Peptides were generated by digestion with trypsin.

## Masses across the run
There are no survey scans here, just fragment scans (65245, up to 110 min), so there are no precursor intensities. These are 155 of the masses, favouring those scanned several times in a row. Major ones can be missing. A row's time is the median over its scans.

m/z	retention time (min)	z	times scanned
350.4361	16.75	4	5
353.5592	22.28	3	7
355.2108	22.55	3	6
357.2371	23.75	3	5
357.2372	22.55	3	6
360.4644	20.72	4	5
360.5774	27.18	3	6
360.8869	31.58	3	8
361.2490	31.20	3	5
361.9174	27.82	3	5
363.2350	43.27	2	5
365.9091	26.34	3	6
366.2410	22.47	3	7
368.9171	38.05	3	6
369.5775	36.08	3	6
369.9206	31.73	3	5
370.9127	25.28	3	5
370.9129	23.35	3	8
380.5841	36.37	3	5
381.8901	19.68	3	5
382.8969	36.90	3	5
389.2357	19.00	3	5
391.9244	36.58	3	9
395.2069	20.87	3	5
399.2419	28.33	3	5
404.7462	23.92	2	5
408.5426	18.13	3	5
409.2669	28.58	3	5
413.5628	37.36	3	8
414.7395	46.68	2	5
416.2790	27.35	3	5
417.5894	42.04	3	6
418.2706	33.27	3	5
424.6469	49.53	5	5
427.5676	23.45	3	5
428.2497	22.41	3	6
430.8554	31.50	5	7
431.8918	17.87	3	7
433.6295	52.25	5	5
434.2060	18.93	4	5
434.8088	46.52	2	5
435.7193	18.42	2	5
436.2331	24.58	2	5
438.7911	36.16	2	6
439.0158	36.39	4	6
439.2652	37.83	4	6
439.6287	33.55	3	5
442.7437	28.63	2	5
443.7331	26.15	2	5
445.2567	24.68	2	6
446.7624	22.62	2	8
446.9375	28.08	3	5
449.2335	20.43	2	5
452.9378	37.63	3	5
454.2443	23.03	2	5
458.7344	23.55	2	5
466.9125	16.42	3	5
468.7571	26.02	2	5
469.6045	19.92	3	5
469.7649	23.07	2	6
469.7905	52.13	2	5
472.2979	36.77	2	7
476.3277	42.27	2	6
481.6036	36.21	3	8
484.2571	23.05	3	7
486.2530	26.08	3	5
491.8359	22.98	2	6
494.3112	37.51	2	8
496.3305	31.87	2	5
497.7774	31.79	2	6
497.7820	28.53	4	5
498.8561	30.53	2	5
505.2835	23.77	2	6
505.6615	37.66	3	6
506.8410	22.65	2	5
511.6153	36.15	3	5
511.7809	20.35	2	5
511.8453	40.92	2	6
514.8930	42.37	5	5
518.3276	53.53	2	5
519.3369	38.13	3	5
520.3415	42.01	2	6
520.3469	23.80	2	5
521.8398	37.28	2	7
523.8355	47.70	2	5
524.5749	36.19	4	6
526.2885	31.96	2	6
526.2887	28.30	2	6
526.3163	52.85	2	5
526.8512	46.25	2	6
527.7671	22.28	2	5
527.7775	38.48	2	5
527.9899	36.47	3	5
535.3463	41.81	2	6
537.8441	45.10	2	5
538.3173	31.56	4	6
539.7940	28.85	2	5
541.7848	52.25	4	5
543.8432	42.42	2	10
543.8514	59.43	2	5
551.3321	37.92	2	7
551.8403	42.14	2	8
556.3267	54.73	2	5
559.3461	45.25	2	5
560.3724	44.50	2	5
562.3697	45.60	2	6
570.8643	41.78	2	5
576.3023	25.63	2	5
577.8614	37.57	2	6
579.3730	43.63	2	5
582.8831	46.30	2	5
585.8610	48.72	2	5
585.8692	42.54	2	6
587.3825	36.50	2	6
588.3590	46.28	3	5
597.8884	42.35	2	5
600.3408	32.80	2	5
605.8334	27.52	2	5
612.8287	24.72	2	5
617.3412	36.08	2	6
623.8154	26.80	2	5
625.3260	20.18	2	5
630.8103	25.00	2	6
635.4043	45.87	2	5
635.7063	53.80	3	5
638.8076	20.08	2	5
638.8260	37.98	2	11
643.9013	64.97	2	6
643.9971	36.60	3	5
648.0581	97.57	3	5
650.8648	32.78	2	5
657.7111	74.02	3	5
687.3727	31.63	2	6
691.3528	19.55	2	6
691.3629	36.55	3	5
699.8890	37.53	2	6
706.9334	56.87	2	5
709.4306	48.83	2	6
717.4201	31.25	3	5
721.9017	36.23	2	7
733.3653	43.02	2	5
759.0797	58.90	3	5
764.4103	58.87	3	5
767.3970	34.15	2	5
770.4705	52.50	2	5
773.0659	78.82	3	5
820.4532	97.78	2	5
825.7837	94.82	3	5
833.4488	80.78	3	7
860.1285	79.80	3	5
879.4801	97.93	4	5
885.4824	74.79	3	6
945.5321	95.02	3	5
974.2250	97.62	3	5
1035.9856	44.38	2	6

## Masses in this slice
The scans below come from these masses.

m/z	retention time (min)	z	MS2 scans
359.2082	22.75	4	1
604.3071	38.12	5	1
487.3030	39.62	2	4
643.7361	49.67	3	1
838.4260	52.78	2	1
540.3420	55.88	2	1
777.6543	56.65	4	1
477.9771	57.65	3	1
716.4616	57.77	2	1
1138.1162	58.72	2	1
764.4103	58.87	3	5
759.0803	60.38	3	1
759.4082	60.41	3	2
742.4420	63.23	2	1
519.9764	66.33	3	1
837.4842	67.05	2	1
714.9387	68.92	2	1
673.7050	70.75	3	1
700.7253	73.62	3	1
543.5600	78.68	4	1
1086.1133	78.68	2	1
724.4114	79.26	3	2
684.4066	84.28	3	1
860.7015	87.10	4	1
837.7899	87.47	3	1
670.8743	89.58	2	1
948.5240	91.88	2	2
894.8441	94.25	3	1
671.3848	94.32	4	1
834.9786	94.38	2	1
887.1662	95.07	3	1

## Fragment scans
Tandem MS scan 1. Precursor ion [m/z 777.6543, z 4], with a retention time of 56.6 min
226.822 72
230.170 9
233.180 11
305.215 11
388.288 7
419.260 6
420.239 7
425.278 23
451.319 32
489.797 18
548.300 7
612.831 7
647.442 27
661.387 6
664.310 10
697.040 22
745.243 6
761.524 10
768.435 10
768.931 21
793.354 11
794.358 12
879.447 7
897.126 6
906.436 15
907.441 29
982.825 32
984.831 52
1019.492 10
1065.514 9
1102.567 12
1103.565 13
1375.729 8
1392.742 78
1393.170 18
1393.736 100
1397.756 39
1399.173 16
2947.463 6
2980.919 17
Peak identities:
305.215 → tag ion
419.260 → b_1
425.278 → y_4 2+
451.319 → y_1
489.797 → y_5 2+
548.300 → b_2
612.831 → y_7 2+
661.387 → b_3
697.040 → y_12 3+
897.126 → y_18 3+
1019.492 → b_7
1065.514 → b_14 2+
1102.567 → y_13 2+
Best candidate: [TMTpro]-NELGEGDSK[TMTpro]SEEMDELREK[TMTpro] (confidence 0.99)

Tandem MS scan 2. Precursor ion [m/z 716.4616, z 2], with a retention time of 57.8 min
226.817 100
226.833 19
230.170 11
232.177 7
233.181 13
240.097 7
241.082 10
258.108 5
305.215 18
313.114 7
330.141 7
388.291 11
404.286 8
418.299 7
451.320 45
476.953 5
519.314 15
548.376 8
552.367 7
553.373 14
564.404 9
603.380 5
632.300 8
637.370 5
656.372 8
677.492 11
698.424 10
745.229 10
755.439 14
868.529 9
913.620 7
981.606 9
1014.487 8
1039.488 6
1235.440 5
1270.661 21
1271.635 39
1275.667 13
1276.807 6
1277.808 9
Peak identities:
305.215 → tag ion
404.286 → b_1
451.320 → y_1
519.314 → b_2
564.404 → y_2
656.372 → b_3
677.492 → y_3
755.439 → b_4
868.529 → b_5
913.620 → y_5
981.606 → b_6
Best candidate: [TMTpro]-VDHVILK[TMTpro] (confidence 0.99)

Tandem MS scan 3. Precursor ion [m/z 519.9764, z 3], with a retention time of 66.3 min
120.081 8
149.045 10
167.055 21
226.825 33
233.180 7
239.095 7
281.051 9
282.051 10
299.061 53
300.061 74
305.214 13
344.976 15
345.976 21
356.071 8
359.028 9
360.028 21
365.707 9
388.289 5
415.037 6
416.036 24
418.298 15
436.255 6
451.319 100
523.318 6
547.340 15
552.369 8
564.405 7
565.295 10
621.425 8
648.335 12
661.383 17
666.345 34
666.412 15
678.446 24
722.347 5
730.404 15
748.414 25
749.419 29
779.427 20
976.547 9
Peak identities:
305.214 → tag ion
436.255 → b_1
451.319 → y_1
552.369 → y_2
565.295 → b_2
648.335 → b_3-H2O
666.345 → b_3
666.412 → y_3
779.427 → b_4
Best candidate: [TMTpro]-MQ[Deamidated]TIINTK[TMTpro] (confidence 0.99)

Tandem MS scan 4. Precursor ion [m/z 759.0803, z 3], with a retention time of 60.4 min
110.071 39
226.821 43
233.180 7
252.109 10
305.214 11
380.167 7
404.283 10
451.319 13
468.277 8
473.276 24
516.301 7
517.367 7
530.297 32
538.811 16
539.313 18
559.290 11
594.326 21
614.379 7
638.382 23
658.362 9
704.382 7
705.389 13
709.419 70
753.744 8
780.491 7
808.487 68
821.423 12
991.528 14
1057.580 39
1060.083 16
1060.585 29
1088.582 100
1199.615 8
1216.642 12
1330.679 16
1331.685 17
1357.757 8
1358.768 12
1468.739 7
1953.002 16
Peak identities:
110.071 → immonium H
252.109 → internal HN
305.214 → tag ion
380.167 → internal HNQ
473.276 → b_6 2+
530.297 → b_7 2+
539.313 → b_2
559.290 → y_5
594.326 → b_8 2+
638.382 → b_3
658.362 → y_6
709.419 → b_4
780.491 → a_5
808.487 → b_5
821.423 → y_7
991.528 → y_9
1088.582 → y_10
1199.615 → y_11-NH3
1216.642 → y_11
1330.679 → y_12
1331.685 → y_12 isotope
Best candidate: [TMTpro]-SFVAVHNQPGLYVGQQAR (confidence 0.99)

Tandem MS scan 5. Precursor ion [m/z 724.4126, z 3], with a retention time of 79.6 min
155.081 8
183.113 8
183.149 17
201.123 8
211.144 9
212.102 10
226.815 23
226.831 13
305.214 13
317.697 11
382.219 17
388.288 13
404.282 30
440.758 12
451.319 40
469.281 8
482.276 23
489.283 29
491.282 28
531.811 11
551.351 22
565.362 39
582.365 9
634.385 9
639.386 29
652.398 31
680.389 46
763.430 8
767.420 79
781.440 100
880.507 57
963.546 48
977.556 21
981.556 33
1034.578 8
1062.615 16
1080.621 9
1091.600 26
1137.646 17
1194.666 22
Peak identities:
155.081 → internal GP
183.113 → internal VT-H2O
183.149 → internal PL-CO
201.123 → internal VT
211.144 → internal PL
212.102 → internal GGP
305.214 → tag ion
404.282 → b_1
440.758 → y_5 2+
451.319 → y_1
489.283 → y_6 2+
551.351 → b_2
565.362 → y_2
634.385 → b_3-H2O
652.398 → b_3
680.389 → y_3
763.430 → b_4-H2O
767.420 → y_4
781.440 → b_4
880.507 → b_5
963.546 → b_6-H2O
977.556 → y_6
981.556 → b_6
1034.578 → y_7
1062.615 → b_7-H2O
1080.621 → b_7
1091.600 → y_8
1137.646 → b_8
1194.666 → b_9
Best candidate: [TMTpro]-VFTEVTVGGPLSN[Deamidated]NK[TMTpro] (confidence 0.98)

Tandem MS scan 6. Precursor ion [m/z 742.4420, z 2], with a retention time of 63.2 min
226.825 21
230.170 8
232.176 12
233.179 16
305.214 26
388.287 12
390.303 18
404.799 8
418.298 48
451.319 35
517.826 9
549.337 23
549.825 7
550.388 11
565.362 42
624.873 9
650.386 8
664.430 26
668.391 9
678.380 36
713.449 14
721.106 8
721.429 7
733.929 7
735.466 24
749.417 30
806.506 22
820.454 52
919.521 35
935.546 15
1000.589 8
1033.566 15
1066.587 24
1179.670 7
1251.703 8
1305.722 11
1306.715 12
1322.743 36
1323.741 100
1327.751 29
Peak identities:
305.214 → tag ion
390.303 → a_1
418.298 → b_1
451.319 → y_1
549.337 → b_2
565.362 → y_2
650.386 → a_3
664.430 → y_3
678.380 → b_3
733.929 → p-NH3 2+
735.466 → y_4
749.417 → b_4
806.506 → y_5
820.454 → b_5
919.521 → b_6
935.546 → y_6
1033.566 → b_7
1066.587 → y_7
Best candidate: [TMTpro]-LMEAAVNK[TMTpro] (confidence 0.99)

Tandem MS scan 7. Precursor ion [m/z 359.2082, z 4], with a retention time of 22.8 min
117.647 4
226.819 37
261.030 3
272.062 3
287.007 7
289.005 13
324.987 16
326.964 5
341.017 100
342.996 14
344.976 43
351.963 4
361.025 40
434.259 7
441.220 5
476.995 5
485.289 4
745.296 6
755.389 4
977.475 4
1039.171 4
Peak identities: nothing assigned
Best candidate: unidentified

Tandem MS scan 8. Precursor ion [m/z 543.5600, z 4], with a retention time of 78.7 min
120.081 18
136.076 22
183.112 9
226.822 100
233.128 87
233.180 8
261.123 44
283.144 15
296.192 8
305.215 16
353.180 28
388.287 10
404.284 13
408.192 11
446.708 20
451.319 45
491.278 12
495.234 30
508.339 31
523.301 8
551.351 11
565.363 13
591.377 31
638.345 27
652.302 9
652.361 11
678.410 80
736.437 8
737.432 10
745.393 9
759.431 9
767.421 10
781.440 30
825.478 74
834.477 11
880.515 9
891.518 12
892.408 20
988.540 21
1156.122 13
Same neutral mass as scan 5, in a different charge state. Recurring here: scan 5's b_1, b_2, b_4, b_5, y_1, y_2 and y_4.
Peak identities:
120.081 → immonium F
305.215 → tag ion
404.284 → b_1
451.319 → y_1
551.351 → b_2
565.363 → y_2
767.421 → y_4
781.440 → b_4
880.515 → b_5
Best candidate: [TMTpro]-VFTEVTVGGPLSN[Deamidated]NK[TMTpro] (confidence 0.90)

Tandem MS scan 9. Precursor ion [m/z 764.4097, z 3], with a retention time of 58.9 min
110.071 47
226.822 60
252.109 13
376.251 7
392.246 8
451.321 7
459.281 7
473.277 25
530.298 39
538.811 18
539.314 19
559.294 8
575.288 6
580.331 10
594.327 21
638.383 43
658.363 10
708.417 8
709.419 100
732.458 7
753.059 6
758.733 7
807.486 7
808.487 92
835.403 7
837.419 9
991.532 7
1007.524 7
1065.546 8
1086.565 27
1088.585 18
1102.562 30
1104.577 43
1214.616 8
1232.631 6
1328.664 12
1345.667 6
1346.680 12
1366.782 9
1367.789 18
Compared with scan 4, this peptide measures about 15.99 Da heavier. Recurring here: that scan's b_4, b_5, b_6 2+, b_7 2+, b_8 2+, y_5, y_6 and y_9. Moved by the same mass: that scan's y_10 to 1104.577, y_11 to 1232.631, y_12 to 1346.680.
Peak identities:
110.071 → immonium H
252.109 → internal HN
392.246 → b_1
473.277 → b_6 2+
530.298 → b_7 2+
539.314 → b_2
559.294 → y_5
594.327 → b_8 2+
638.383 → b_3
658.363 → y_6
709.419 → b_4
758.733 → p-NH3 3+
808.487 → b_5
991.532 → y_9
1104.577 → y_10
1232.631 → y_11
1346.680 → y_12
Best candidate: [TMTpro]-SFVAVHNQP[Oxidation]GLYVGQQAR (confidence 0.50)

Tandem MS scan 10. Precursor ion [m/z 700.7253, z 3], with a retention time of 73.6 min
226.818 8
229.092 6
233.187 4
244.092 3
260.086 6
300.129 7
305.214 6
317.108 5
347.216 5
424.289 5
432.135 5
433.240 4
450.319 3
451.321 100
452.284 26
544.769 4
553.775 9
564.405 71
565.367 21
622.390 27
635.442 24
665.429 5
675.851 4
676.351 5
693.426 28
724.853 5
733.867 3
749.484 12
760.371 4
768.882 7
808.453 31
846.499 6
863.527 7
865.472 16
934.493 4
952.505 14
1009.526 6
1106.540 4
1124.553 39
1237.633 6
Peak identities:
229.092 → internal NN
244.092 → internal GAD
260.086 → internal DGS
300.129 → internal NNA
305.214 → tag ion
317.108 → internal DGSG
424.289 → a_1
451.321 → y_1
452.284 → b_1
564.405 → y_2
565.367 → b_2
622.390 → b_3
635.442 → y_3
665.429 → a_4
693.426 → b_4
749.484 → y_4
808.453 → b_5
846.499 → y_5-NH3
863.527 → y_5
865.472 → b_6
934.493 → b_7-H2O
952.505 → b_7
1009.526 → b_8
1106.540 → b_9-H2O
1124.553 → b_9
1237.633 → b_10
Best candidate: [TMTpro]-FLGADGSGDLNNAIK[TMTpro] (confidence 0.99)

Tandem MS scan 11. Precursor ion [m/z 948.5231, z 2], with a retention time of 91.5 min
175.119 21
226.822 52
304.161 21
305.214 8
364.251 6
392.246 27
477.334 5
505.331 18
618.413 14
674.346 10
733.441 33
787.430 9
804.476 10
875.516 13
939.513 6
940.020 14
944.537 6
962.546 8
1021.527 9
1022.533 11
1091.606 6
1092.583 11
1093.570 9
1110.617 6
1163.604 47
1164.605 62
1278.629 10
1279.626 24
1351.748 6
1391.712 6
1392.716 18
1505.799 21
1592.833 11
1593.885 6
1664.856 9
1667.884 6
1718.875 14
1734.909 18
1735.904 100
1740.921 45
Peak identities:
175.119 → y_1
304.161 → y_2
305.214 → tag ion
364.251 → a_1
392.246 → b_1
477.334 → a_2
505.331 → b_2
618.413 → b_3
674.346 → y_6
733.441 → b_4
787.430 → y_7
804.476 → b_5
875.516 → b_6
939.513 → p-H2O 2+
944.537 → b_7-H2O
962.546 → b_7
1021.527 → y_9
1022.533 → y_9 isotope
1091.606 → b_8-H2O
1163.604 → y_11
1164.605 → y_11 isotope
1278.629 → y_12
1391.712 → y_13
Best candidate: [TMTpro]-SLLDAASFIGAIEER (confidence 0.99)

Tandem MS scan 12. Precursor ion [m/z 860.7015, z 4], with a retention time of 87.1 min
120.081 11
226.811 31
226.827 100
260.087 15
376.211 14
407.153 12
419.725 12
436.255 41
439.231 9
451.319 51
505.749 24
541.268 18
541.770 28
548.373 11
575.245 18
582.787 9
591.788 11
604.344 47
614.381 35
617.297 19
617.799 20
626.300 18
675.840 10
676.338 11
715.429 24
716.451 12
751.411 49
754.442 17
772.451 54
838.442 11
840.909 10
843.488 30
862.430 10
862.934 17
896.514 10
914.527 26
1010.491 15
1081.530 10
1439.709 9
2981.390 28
Peak identities:
120.081 → immonium F
260.087 → internal SGD
407.153 → internal FSGD
436.255 → b_1
451.319 → y_1
575.245 → internal PAFSGD
604.344 → b_3
614.381 → y_2
715.429 → y_3
751.411 → b_4
754.442 → y_4-H2O
772.451 → y_4
838.442 → b_5
843.488 → y_5
896.514 → y_6-H2O
914.527 → y_6
1010.491 → b_7
1081.530 → b_8
1439.709 → b_12
Best candidate: [TMTpro]-MPAFSGDATSVAGTTALTLADSGVAAGTYK[TMTpro] (confidence 0.90)

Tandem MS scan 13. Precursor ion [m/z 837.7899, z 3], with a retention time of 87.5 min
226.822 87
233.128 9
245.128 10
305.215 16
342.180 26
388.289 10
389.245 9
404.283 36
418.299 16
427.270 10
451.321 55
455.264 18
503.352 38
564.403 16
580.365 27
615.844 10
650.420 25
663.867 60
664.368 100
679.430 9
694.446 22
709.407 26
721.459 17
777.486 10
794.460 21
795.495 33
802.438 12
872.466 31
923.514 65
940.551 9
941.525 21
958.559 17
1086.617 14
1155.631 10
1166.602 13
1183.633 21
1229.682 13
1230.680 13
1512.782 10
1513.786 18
Peak identities:
305.215 → tag ion
418.299 → b_1
451.321 → y_1
564.403 → y_2
679.430 → y_3
694.446 → b_3
777.486 → b_4-H2O
794.460 → y_4
795.495 → b_4
923.514 → y_5-H2O
940.551 → b_5-H2O
941.525 → y_5
958.559 → b_5
1086.617 → b_6
1183.633 → b_7-NH3
Best candidate: [TMTpro]-LYLTYQNEQLFDDLK[TMTpro] (confidence 0.99)
Further peaks fit a co-eluting peptide: [TMTpro]-VVFASDPYPPFIYEEK[TMTpro] (3+), giving b_2 503.352, y_2 580.365, b_3 650.420, y_3 709.407, b_4 721.459, y_4 872.466, y_7 1229.682

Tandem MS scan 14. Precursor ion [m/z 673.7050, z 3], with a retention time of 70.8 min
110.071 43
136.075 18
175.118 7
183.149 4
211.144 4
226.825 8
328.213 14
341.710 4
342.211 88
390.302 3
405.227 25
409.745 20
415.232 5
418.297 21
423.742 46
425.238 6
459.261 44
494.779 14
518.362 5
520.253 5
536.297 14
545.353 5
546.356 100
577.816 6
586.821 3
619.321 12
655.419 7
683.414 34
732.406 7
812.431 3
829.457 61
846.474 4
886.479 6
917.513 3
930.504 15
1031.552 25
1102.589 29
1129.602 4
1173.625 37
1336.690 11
Peak identities:
110.071 → immonium H
136.075 → immonium Y
175.118 → y_1
183.149 → internal PI-CO
211.144 → internal PI
342.211 → b_3 2+
390.302 → a_1
405.227 → y_3
415.232 → y_7 2+
418.297 → b_1
423.742 → b_4 2+
425.238 → internal PIVD
459.261 → b_5 2+
494.779 → b_6 2+
518.362 → a_2
520.253 → y_4
536.297 → b_7-H2O 2+
546.356 → b_2
586.821 → b_8-H2O 2+
619.321 → y_5
655.419 → a_3
683.414 → b_3
732.406 → y_6
812.431 → y_7-NH3
829.457 → y_7
846.474 → b_4
917.513 → b_5
930.504 → y_8
1031.552 → y_9
1102.589 → y_10
1173.625 → y_11
1336.690 → y_12
Best candidate: [TMTpro]-LQHYAATTPIVDMVR (confidence 0.99)

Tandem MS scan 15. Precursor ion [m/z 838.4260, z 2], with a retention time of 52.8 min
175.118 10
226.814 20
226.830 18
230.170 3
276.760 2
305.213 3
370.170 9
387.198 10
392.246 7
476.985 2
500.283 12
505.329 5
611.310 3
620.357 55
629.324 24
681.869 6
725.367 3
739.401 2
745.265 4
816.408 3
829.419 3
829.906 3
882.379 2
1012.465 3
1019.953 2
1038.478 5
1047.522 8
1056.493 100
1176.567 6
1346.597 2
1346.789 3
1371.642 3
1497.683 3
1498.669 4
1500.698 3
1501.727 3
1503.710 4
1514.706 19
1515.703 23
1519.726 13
Peak identities:
175.118 → y_1
305.213 → tag ion
370.170 → y_3-NH3
387.198 → y_3
392.246 → b_1
500.283 → y_4
505.329 → b_2
611.310 → y_5-H2O
620.357 → b_3
629.324 → y_5
829.419 → p-H2O 2+
829.906 → p-NH3 2+
1038.478 → y_9-H2O
1047.522 → b_7
1056.493 → y_9
1176.567 → b_8
1501.727 → b_11
Best candidate: [TMTpro]-SLDPTNDELPDR (confidence 0.99)

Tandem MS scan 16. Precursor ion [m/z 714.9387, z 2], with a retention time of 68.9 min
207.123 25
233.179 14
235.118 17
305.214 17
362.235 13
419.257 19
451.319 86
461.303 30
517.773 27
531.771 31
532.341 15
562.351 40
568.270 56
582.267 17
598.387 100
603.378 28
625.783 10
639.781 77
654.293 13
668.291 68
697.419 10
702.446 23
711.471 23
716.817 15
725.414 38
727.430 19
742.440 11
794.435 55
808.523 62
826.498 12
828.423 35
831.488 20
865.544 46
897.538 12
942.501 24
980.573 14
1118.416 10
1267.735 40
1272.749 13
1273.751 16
Peak identities:
305.214 → tag ion
419.257 → b_1
451.319 → y_1
532.341 → b_2
598.387 → y_2
603.378 → b_3
702.446 → b_4
727.430 → y_3
826.498 → y_4
831.488 → b_5
897.538 → y_5
Best candidate: [TMTpro]-NLAVEFK[TMTpro] (confidence 0.99)

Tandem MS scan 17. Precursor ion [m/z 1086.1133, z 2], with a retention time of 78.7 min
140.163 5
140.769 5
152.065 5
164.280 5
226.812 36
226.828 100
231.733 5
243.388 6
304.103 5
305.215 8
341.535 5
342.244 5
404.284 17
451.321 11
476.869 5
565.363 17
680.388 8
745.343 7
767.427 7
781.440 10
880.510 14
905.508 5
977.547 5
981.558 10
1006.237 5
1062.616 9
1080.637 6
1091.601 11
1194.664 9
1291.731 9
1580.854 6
Same neutral mass as scan 8, in a different charge state and at about the same time. Recurring here: that scan's b_1, b_4, b_5, y_1, y_2 and y_4.
Peak identities:
305.215 → tag ion
404.284 → b_1
451.321 → y_1
565.363 → y_2
680.388 → y_3
767.427 → y_4
781.440 → b_4
880.510 → b_5
977.547 → y_6
981.558 → b_6
1062.616 → b_7-H2O
1080.637 → b_7
1091.601 → y_8
1194.664 → b_9
1291.731 → b_10
Best candidate: [TMTpro]-VFTEVTVGGPLSN[Deamidated]NK[TMTpro] (confidence 0.98)

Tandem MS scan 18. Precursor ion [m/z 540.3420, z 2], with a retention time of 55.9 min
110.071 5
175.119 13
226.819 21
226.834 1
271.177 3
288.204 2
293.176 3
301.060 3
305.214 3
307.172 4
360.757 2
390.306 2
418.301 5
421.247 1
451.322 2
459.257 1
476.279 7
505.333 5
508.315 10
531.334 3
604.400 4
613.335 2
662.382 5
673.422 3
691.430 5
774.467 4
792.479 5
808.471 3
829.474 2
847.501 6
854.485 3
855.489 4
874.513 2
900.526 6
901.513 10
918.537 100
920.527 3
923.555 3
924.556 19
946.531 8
Peak identities:
175.119 → y_1
271.177 → y_2-NH3
288.204 → y_2
305.214 → tag ion
390.306 → a_1
418.301 → b_1
459.257 → y_4-NH3
476.279 → y_4
505.333 → b_2
531.334 → p-H2O 2+
604.400 → b_3
662.382 → y_6
673.422 → b_4-H2O
691.430 → b_4
774.467 → b_5-H2O
792.479 → b_5
Best candidate: [TMTpro]-ISVSTLR (confidence 0.99)

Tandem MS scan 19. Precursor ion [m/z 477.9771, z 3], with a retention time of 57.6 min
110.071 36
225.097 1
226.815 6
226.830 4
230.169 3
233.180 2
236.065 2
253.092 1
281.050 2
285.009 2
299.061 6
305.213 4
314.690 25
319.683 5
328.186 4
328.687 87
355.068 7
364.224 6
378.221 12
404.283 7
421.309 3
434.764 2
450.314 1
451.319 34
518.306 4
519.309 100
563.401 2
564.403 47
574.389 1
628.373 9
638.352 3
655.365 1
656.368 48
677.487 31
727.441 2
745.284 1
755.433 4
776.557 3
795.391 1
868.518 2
The same neutral mass as scan 2, in a different charge state and at about the same time. Shared peaks include that scan's b_1, b_2, b_3, b_4, b_5, y_1, y_2 and y_3.
Peak identities:
110.071 → immonium H
225.097 → internal DH-CO
253.092 → internal DH
305.213 → tag ion
319.683 → b_3-H2O 2+
328.687 → b_3 2+
378.221 → b_4 2+
404.283 → b_1
434.764 → b_5 2+
451.319 → y_1
519.309 → b_2
564.403 → y_2
628.373 → a_3
638.352 → b_3-H2O
656.368 → b_3
677.487 → y_3
727.441 → a_4
755.433 → b_4
776.557 → y_4
868.518 → b_5
Best candidate: [TMTpro]-VDHVILK[TMTpro] (confidence 0.99)

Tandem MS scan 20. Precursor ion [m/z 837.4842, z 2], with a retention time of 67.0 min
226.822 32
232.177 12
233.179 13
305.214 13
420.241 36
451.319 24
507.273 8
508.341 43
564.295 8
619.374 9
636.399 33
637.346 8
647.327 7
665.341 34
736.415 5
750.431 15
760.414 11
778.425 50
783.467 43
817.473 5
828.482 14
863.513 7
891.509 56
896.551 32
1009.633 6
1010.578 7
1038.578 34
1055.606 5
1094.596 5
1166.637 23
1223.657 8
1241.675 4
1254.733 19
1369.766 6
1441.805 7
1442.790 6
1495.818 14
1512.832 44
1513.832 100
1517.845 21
Peak identities:
305.214 → tag ion
420.241 → b_1
451.319 → y_1
507.273 → b_2
508.341 → y_2
564.295 → b_3
619.374 → y_3-NH3
636.399 → y_3
637.346 → a_4
647.327 → b_4-H2O
665.341 → b_4
750.431 → a_5
760.414 → b_5-H2O
778.425 → b_5
783.467 → y_4
828.482 → p-H2O 2+
863.513 → a_6
891.509 → b_6
896.551 → y_5
1009.633 → y_6
1010.578 → a_7
1038.578 → b_7
1166.637 → b_8
1223.657 → b_9
1254.733 → y_9
Best candidate: [TMTpro]-DSGTILFQGK[TMTpro] (confidence 0.90)

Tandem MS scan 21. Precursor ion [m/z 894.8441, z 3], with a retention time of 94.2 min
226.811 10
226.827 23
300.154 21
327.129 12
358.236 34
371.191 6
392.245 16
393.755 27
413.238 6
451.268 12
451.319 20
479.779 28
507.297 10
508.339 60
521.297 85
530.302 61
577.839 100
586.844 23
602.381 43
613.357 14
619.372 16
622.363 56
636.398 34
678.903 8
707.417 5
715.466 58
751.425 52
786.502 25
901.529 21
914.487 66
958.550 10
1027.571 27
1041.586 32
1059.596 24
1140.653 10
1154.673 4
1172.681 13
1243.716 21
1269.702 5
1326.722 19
Peak identities:
300.154 → internal IAD
371.191 → internal AIGE
392.245 → b_1
413.238 → internal LIAD
451.319 → y_1
508.339 → y_2
602.381 → b_3
619.372 → y_3-NH3
636.398 → y_3
715.466 → b_4
751.425 → y_4
786.502 → b_5
901.529 → b_6
914.487 → y_5
958.550 → b_7
1027.571 → y_6
1041.586 → b_8-H2O
1059.596 → b_8
1140.653 → y_7
1154.673 → b_9-H2O
1172.681 → b_9
1243.716 → b_10
1269.702 → y_8
1326.722 → y_9
Best candidate: [TMTpro]-SPLIADGTLAIGELLYDQGK[TMTpro] (confidence 0.99)

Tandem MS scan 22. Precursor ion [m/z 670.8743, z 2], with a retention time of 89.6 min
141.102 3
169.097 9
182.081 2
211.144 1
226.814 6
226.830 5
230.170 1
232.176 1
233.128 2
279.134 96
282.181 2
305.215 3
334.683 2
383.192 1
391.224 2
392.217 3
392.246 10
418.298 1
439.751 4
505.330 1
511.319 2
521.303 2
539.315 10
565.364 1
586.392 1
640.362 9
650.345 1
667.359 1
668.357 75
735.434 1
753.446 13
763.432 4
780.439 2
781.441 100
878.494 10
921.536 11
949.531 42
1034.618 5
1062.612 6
Peak identities:
141.102 → internal PA-CO
169.097 → internal PA
182.081 → y_1
211.144 → internal LP
279.134 → y_2
282.181 → internal LPA
305.215 → tag ion
392.217 → y_3
392.246 → b_1
511.319 → a_2
521.303 → b_2-H2O
539.315 → b_2
640.362 → a_3
650.345 → b_3-H2O
668.357 → b_3
753.446 → a_4
763.432 → b_4-H2O
781.441 → b_4
878.494 → b_5
921.536 → a_6
949.531 → b_6
1034.618 → a_7
1062.612 → b_7
Best candidate: [TMTpro]-SFELPALPY (confidence 0.99)

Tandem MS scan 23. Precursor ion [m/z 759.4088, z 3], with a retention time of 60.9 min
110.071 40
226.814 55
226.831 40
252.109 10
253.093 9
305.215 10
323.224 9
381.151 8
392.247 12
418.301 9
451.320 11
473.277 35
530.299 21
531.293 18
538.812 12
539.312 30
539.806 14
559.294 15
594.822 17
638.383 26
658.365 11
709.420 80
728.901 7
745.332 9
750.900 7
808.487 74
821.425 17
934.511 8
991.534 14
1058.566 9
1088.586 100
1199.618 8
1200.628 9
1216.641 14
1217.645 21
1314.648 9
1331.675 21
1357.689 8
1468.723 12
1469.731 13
Against scan 4, the neutral mass is about 0.99 Da heavier. Shared peaks include scan 4's b_5, b_6 2+, b_7 2+, y_5, y_6, y_7, y_9 and y_10. Moved by the same mass, divided by the ion's charge: scan 4's b_8 2+ to 594.822, y_12 to 1331.675.
Peak identities:
110.071 → immonium H
252.109 → internal HN
305.215 → tag ion
381.151 → internal HNQ[Deamidated]
392.247 → b_1
473.277 → b_6 2+
530.299 → b_7 2+
539.312 → b_2
559.294 → y_5
594.822 → b_8 2+
638.383 → b_3
658.365 → y_6
709.420 → b_4
808.487 → b_5
821.425 → y_7
934.511 → y_8
991.534 → y_9
1088.586 → y_10
1314.648 → y_12-NH3
1331.675 → y_12
1468.723 → y_13
1469.731 → y_13 isotope
Best candidate: [TMTpro]-SFVAVHNQ[Deamidated]PGLYVGQQAR (confidence 0.80) / [TMTpro]-SFVAVHN[Deamidated]QPGLYVGQQAR (confidence 0.20)

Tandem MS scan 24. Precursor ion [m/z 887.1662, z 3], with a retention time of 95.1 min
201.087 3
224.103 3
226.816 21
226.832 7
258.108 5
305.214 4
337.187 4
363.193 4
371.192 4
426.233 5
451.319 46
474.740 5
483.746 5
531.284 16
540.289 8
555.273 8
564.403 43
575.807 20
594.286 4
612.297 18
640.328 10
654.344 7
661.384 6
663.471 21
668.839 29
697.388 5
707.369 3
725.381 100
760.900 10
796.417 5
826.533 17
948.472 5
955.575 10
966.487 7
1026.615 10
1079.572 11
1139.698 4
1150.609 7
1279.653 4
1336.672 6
Peak identities:
201.087 → internal AE
258.108 → internal AEG
305.214 → tag ion
371.192 → internal LAEG
426.233 → internal PGSLA
451.319 → y_1
555.273 → internal PGSLAE
564.403 → y_2
654.344 → b_3
661.384 → b_4-CH4SO
663.471 → y_3
697.388 → a_4
707.369 → b_4-H2O
725.381 → b_4
826.533 → y_4
948.472 → b_7-H2O
955.575 → y_5
966.487 → b_7
1026.615 → y_6
1079.572 → b_8
1139.698 → y_7
1150.609 → b_9
1279.653 → b_10
1336.672 → b_11
Best candidate: [TMTpro]-TM[Oxidation]TAPGSLAEGLALAEYVLK[TMTpro] (confidence 0.99)

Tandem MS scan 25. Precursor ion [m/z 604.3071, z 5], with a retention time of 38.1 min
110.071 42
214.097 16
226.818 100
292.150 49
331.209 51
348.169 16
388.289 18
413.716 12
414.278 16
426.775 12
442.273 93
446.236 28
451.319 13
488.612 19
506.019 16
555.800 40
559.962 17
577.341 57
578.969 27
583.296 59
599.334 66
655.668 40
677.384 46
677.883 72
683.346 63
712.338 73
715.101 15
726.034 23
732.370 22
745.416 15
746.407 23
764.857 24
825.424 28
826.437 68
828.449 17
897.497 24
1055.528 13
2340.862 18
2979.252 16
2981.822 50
Peak identities:
110.071 → immonium H
292.150 → y_5 2+
331.209 → y_3
426.775 → b_2 2+
446.236 → y_4
583.296 → y_5
599.334 → b_5 2+
677.384 → b_7 2+
677.883 → b_7 2+ isotope
712.338 → y_6
825.424 → y_7
Best candidate: [TMTpro]-K[TMTpro]DESEVGHGEGTETQIEHDGVR (confidence 0.90)

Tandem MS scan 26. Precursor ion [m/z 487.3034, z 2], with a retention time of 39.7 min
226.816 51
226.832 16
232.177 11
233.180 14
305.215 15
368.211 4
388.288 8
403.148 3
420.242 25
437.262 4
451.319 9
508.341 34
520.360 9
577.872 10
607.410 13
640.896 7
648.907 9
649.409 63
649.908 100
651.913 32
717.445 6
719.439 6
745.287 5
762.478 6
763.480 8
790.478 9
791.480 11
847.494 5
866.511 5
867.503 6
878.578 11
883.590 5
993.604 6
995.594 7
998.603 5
Peak identities: nothing assigned
Best candidate: no confident match

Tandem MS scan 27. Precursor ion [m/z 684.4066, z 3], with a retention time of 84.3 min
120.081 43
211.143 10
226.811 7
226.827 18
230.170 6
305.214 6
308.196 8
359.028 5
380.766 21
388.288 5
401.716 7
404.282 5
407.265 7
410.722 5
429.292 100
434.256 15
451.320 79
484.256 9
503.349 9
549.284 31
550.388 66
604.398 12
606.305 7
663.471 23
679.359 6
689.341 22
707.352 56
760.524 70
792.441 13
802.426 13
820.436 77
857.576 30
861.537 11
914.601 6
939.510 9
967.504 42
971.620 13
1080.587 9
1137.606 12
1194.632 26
Peak identities:
120.081 → immonium F
211.143 → internal PL
305.214 → tag ion
308.196 → internal PPL
380.766 → y_4 2+
407.265 → internal PPLV
429.292 → y_5 2+
434.256 → b_1
451.320 → y_1
549.284 → b_2
550.388 → y_2
606.305 → b_3
663.471 → y_3
679.359 → a_4
689.341 → b_4-H2O
707.352 → b_4
760.524 → y_4
792.441 → a_5
802.426 → b_5-H2O
820.436 → b_5
857.576 → y_5
914.601 → y_6
939.510 → a_6
967.504 → b_6
971.620 → y_7
1080.587 → b_7
1137.606 → b_8
1194.632 → b_9
Best candidate: [TMTpro]-EN[Deamidated]GTIFLGGPPLVK[TMTpro] (confidence 0.99)

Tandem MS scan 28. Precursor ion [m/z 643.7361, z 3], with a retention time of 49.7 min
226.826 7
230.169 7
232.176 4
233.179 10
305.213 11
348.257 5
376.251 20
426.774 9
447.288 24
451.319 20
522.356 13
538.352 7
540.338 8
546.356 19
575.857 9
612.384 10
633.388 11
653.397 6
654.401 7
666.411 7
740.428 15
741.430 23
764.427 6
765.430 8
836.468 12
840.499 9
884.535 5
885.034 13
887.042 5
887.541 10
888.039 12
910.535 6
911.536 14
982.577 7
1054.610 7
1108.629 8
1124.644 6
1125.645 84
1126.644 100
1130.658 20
Peak identities:
305.213 → tag ion
426.774 → b_2 2+
451.319 → y_1
538.352 → y_2
540.338 → b_4 2+
575.857 → b_5 2+
666.411 → y_3
Best candidate: [TMTpro]-K[TMTpro]DVQALQSK[TMTpro] (confidence 0.90)
Further peaks fit a co-eluting peptide: [TMTpro]-AAVSMAK[TMTpro] (2+), giving b_2 447.288, y_2 522.356, b_3 546.356, b_4 633.388, y_3 653.397, y_4 740.428, b_5 764.427, y_6 910.535

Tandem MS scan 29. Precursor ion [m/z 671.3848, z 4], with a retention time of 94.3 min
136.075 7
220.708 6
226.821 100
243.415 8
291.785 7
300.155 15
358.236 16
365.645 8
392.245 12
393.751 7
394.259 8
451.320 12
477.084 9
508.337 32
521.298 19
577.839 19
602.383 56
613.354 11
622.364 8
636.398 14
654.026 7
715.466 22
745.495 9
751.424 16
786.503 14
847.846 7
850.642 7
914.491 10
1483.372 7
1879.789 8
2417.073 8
The same neutral mass as scan 21, at another charge and at about the same time. The peaks in common include scan 21's b_3, b_4, b_5, y_1, y_2, y_3, y_4 and y_5.
Peak identities:
136.075 → immonium Y
300.155 → internal IAD
392.245 → b_1
451.320 → y_1
508.337 → y_2
602.383 → b_3
636.398 → y_3
715.466 → b_4
751.424 → y_4
786.503 → b_5
914.491 → y_5
Best candidate: [TMTpro]-SPLIADGTLAIGELLYDQGK[TMTpro] (confidence 0.90)

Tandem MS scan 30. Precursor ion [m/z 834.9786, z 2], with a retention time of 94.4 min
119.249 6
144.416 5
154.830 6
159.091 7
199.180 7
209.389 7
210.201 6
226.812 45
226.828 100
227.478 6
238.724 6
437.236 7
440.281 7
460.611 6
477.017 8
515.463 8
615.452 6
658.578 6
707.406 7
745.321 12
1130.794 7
Peak identities: nothing assigned
Best candidate: no reliable match

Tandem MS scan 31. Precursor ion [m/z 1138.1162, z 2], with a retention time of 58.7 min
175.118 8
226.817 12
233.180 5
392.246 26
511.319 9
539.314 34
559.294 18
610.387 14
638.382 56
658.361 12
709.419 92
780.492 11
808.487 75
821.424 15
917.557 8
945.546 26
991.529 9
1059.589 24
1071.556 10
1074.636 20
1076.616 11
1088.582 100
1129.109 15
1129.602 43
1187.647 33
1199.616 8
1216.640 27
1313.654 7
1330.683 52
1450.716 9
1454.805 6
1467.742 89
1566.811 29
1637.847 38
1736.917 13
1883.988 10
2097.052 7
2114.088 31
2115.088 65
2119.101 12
Same neutral mass as scan 4, at another charge, but 2 min earlier. The peaks in common include scan 4's b_5, y_5, y_6, y_7, y_9, y_10, y_11 and y_12.
Peak identities:
175.118 → y_1
392.246 → b_1
511.319 → a_2
539.314 → b_2
559.294 → y_5
610.387 → a_3
638.382 → b_3
658.361 → y_6
709.419 → b_4
780.492 → a_5
808.487 → b_5
821.424 → y_7
917.557 → a_6
945.546 → b_6
991.529 → y_9
1059.589 → b_7
1071.556 → y_10-NH3
1088.582 → y_10
1129.109 → p-H2O 2+
1129.602 → p-NH3 2+
1187.647 → b_8
1199.616 → y_11-NH3
1216.640 → y_11
1313.654 → y_12-NH3
1330.683 → y_12
1450.716 → y_13-NH3
1454.805 → b_11
1467.742 → y_13
1566.811 → y_14
1637.847 → y_15
1736.917 → y_16
1883.988 → y_17
Best candidate: [TMTpro]-SFVAVHNQPGLYVGQQAR (confidence 0.99)

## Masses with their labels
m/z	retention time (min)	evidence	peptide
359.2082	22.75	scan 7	unknown
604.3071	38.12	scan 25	[TMTpro]-K[TMTpro]DESEVGHGEGTETQIEHDGVR
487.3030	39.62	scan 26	unknown
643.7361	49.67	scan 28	[TMTpro]-K[TMTpro]DVQALQSK[TMTpro]
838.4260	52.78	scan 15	[TMTpro]-SLDPTNDELPDR
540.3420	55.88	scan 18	[TMTpro]-ISVSTLR
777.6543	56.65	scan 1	[TMTpro]-NELGEGDSK[TMTpro]SEEMDELREK[TMTpro]
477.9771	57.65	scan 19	[TMTpro]-VDHVILK[TMTpro]
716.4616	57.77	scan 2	[TMTpro]-VDHVILK[TMTpro]
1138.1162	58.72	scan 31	[TMTpro]-SFVAVHNQPGLYVGQQAR
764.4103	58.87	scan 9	[TMTpro]-SFVAVHNQP[Oxidation]GLYVGQQAR (uncertain)
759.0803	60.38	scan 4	[TMTpro]-SFVAVHNQPGLYVGQQAR
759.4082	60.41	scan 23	[TMTpro]-SFVAVHNQ[Deamidated]PGLYVGQQAR (site uncertain)
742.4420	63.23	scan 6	[TMTpro]-LMEAAVNK[TMTpro]
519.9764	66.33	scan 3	[TMTpro]-MQ[Deamidated]TIINTK[TMTpro]
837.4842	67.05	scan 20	[TMTpro]-DSGTILFQGK[TMTpro]
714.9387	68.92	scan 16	[TMTpro]-NLAVEFK[TMTpro]
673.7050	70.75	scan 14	[TMTpro]-LQHYAATTPIVDMVR
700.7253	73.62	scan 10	[TMTpro]-FLGADGSGDLNNAIK[TMTpro]
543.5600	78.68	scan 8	[TMTpro]-VFTEVTVGGPLSN[Deamidated]NK[TMTpro]
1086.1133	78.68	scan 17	[TMTpro]-VFTEVTVGGPLSN[Deamidated]NK[TMTpro]
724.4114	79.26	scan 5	[TMTpro]-VFTEVTVGGPLSN[Deamidated]NK[TMTpro]
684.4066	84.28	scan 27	[TMTpro]-EN[Deamidated]GTIFLGGPPLVK[TMTpro]
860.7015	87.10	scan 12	[TMTpro]-MPAFSGDATSVAGTTALTLADSGVAAGTYK[TMTpro]
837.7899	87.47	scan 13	[TMTpro]-LYLTYQNEQLFDDLK[TMTpro]
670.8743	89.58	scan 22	[TMTpro]-SFELPALPY
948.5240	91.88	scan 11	[TMTpro]-SLLDAASFIGAIEER
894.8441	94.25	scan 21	[TMTpro]-SPLIADGTLAIGELLYDQGK[TMTpro]
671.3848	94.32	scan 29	[TMTpro]-SPLIADGTLAIGELLYDQGK[TMTpro]
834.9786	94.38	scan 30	unknown
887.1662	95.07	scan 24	[TMTpro]-TM[Oxidation]TAPGSLAEGLALAEYVLK[TMTpro]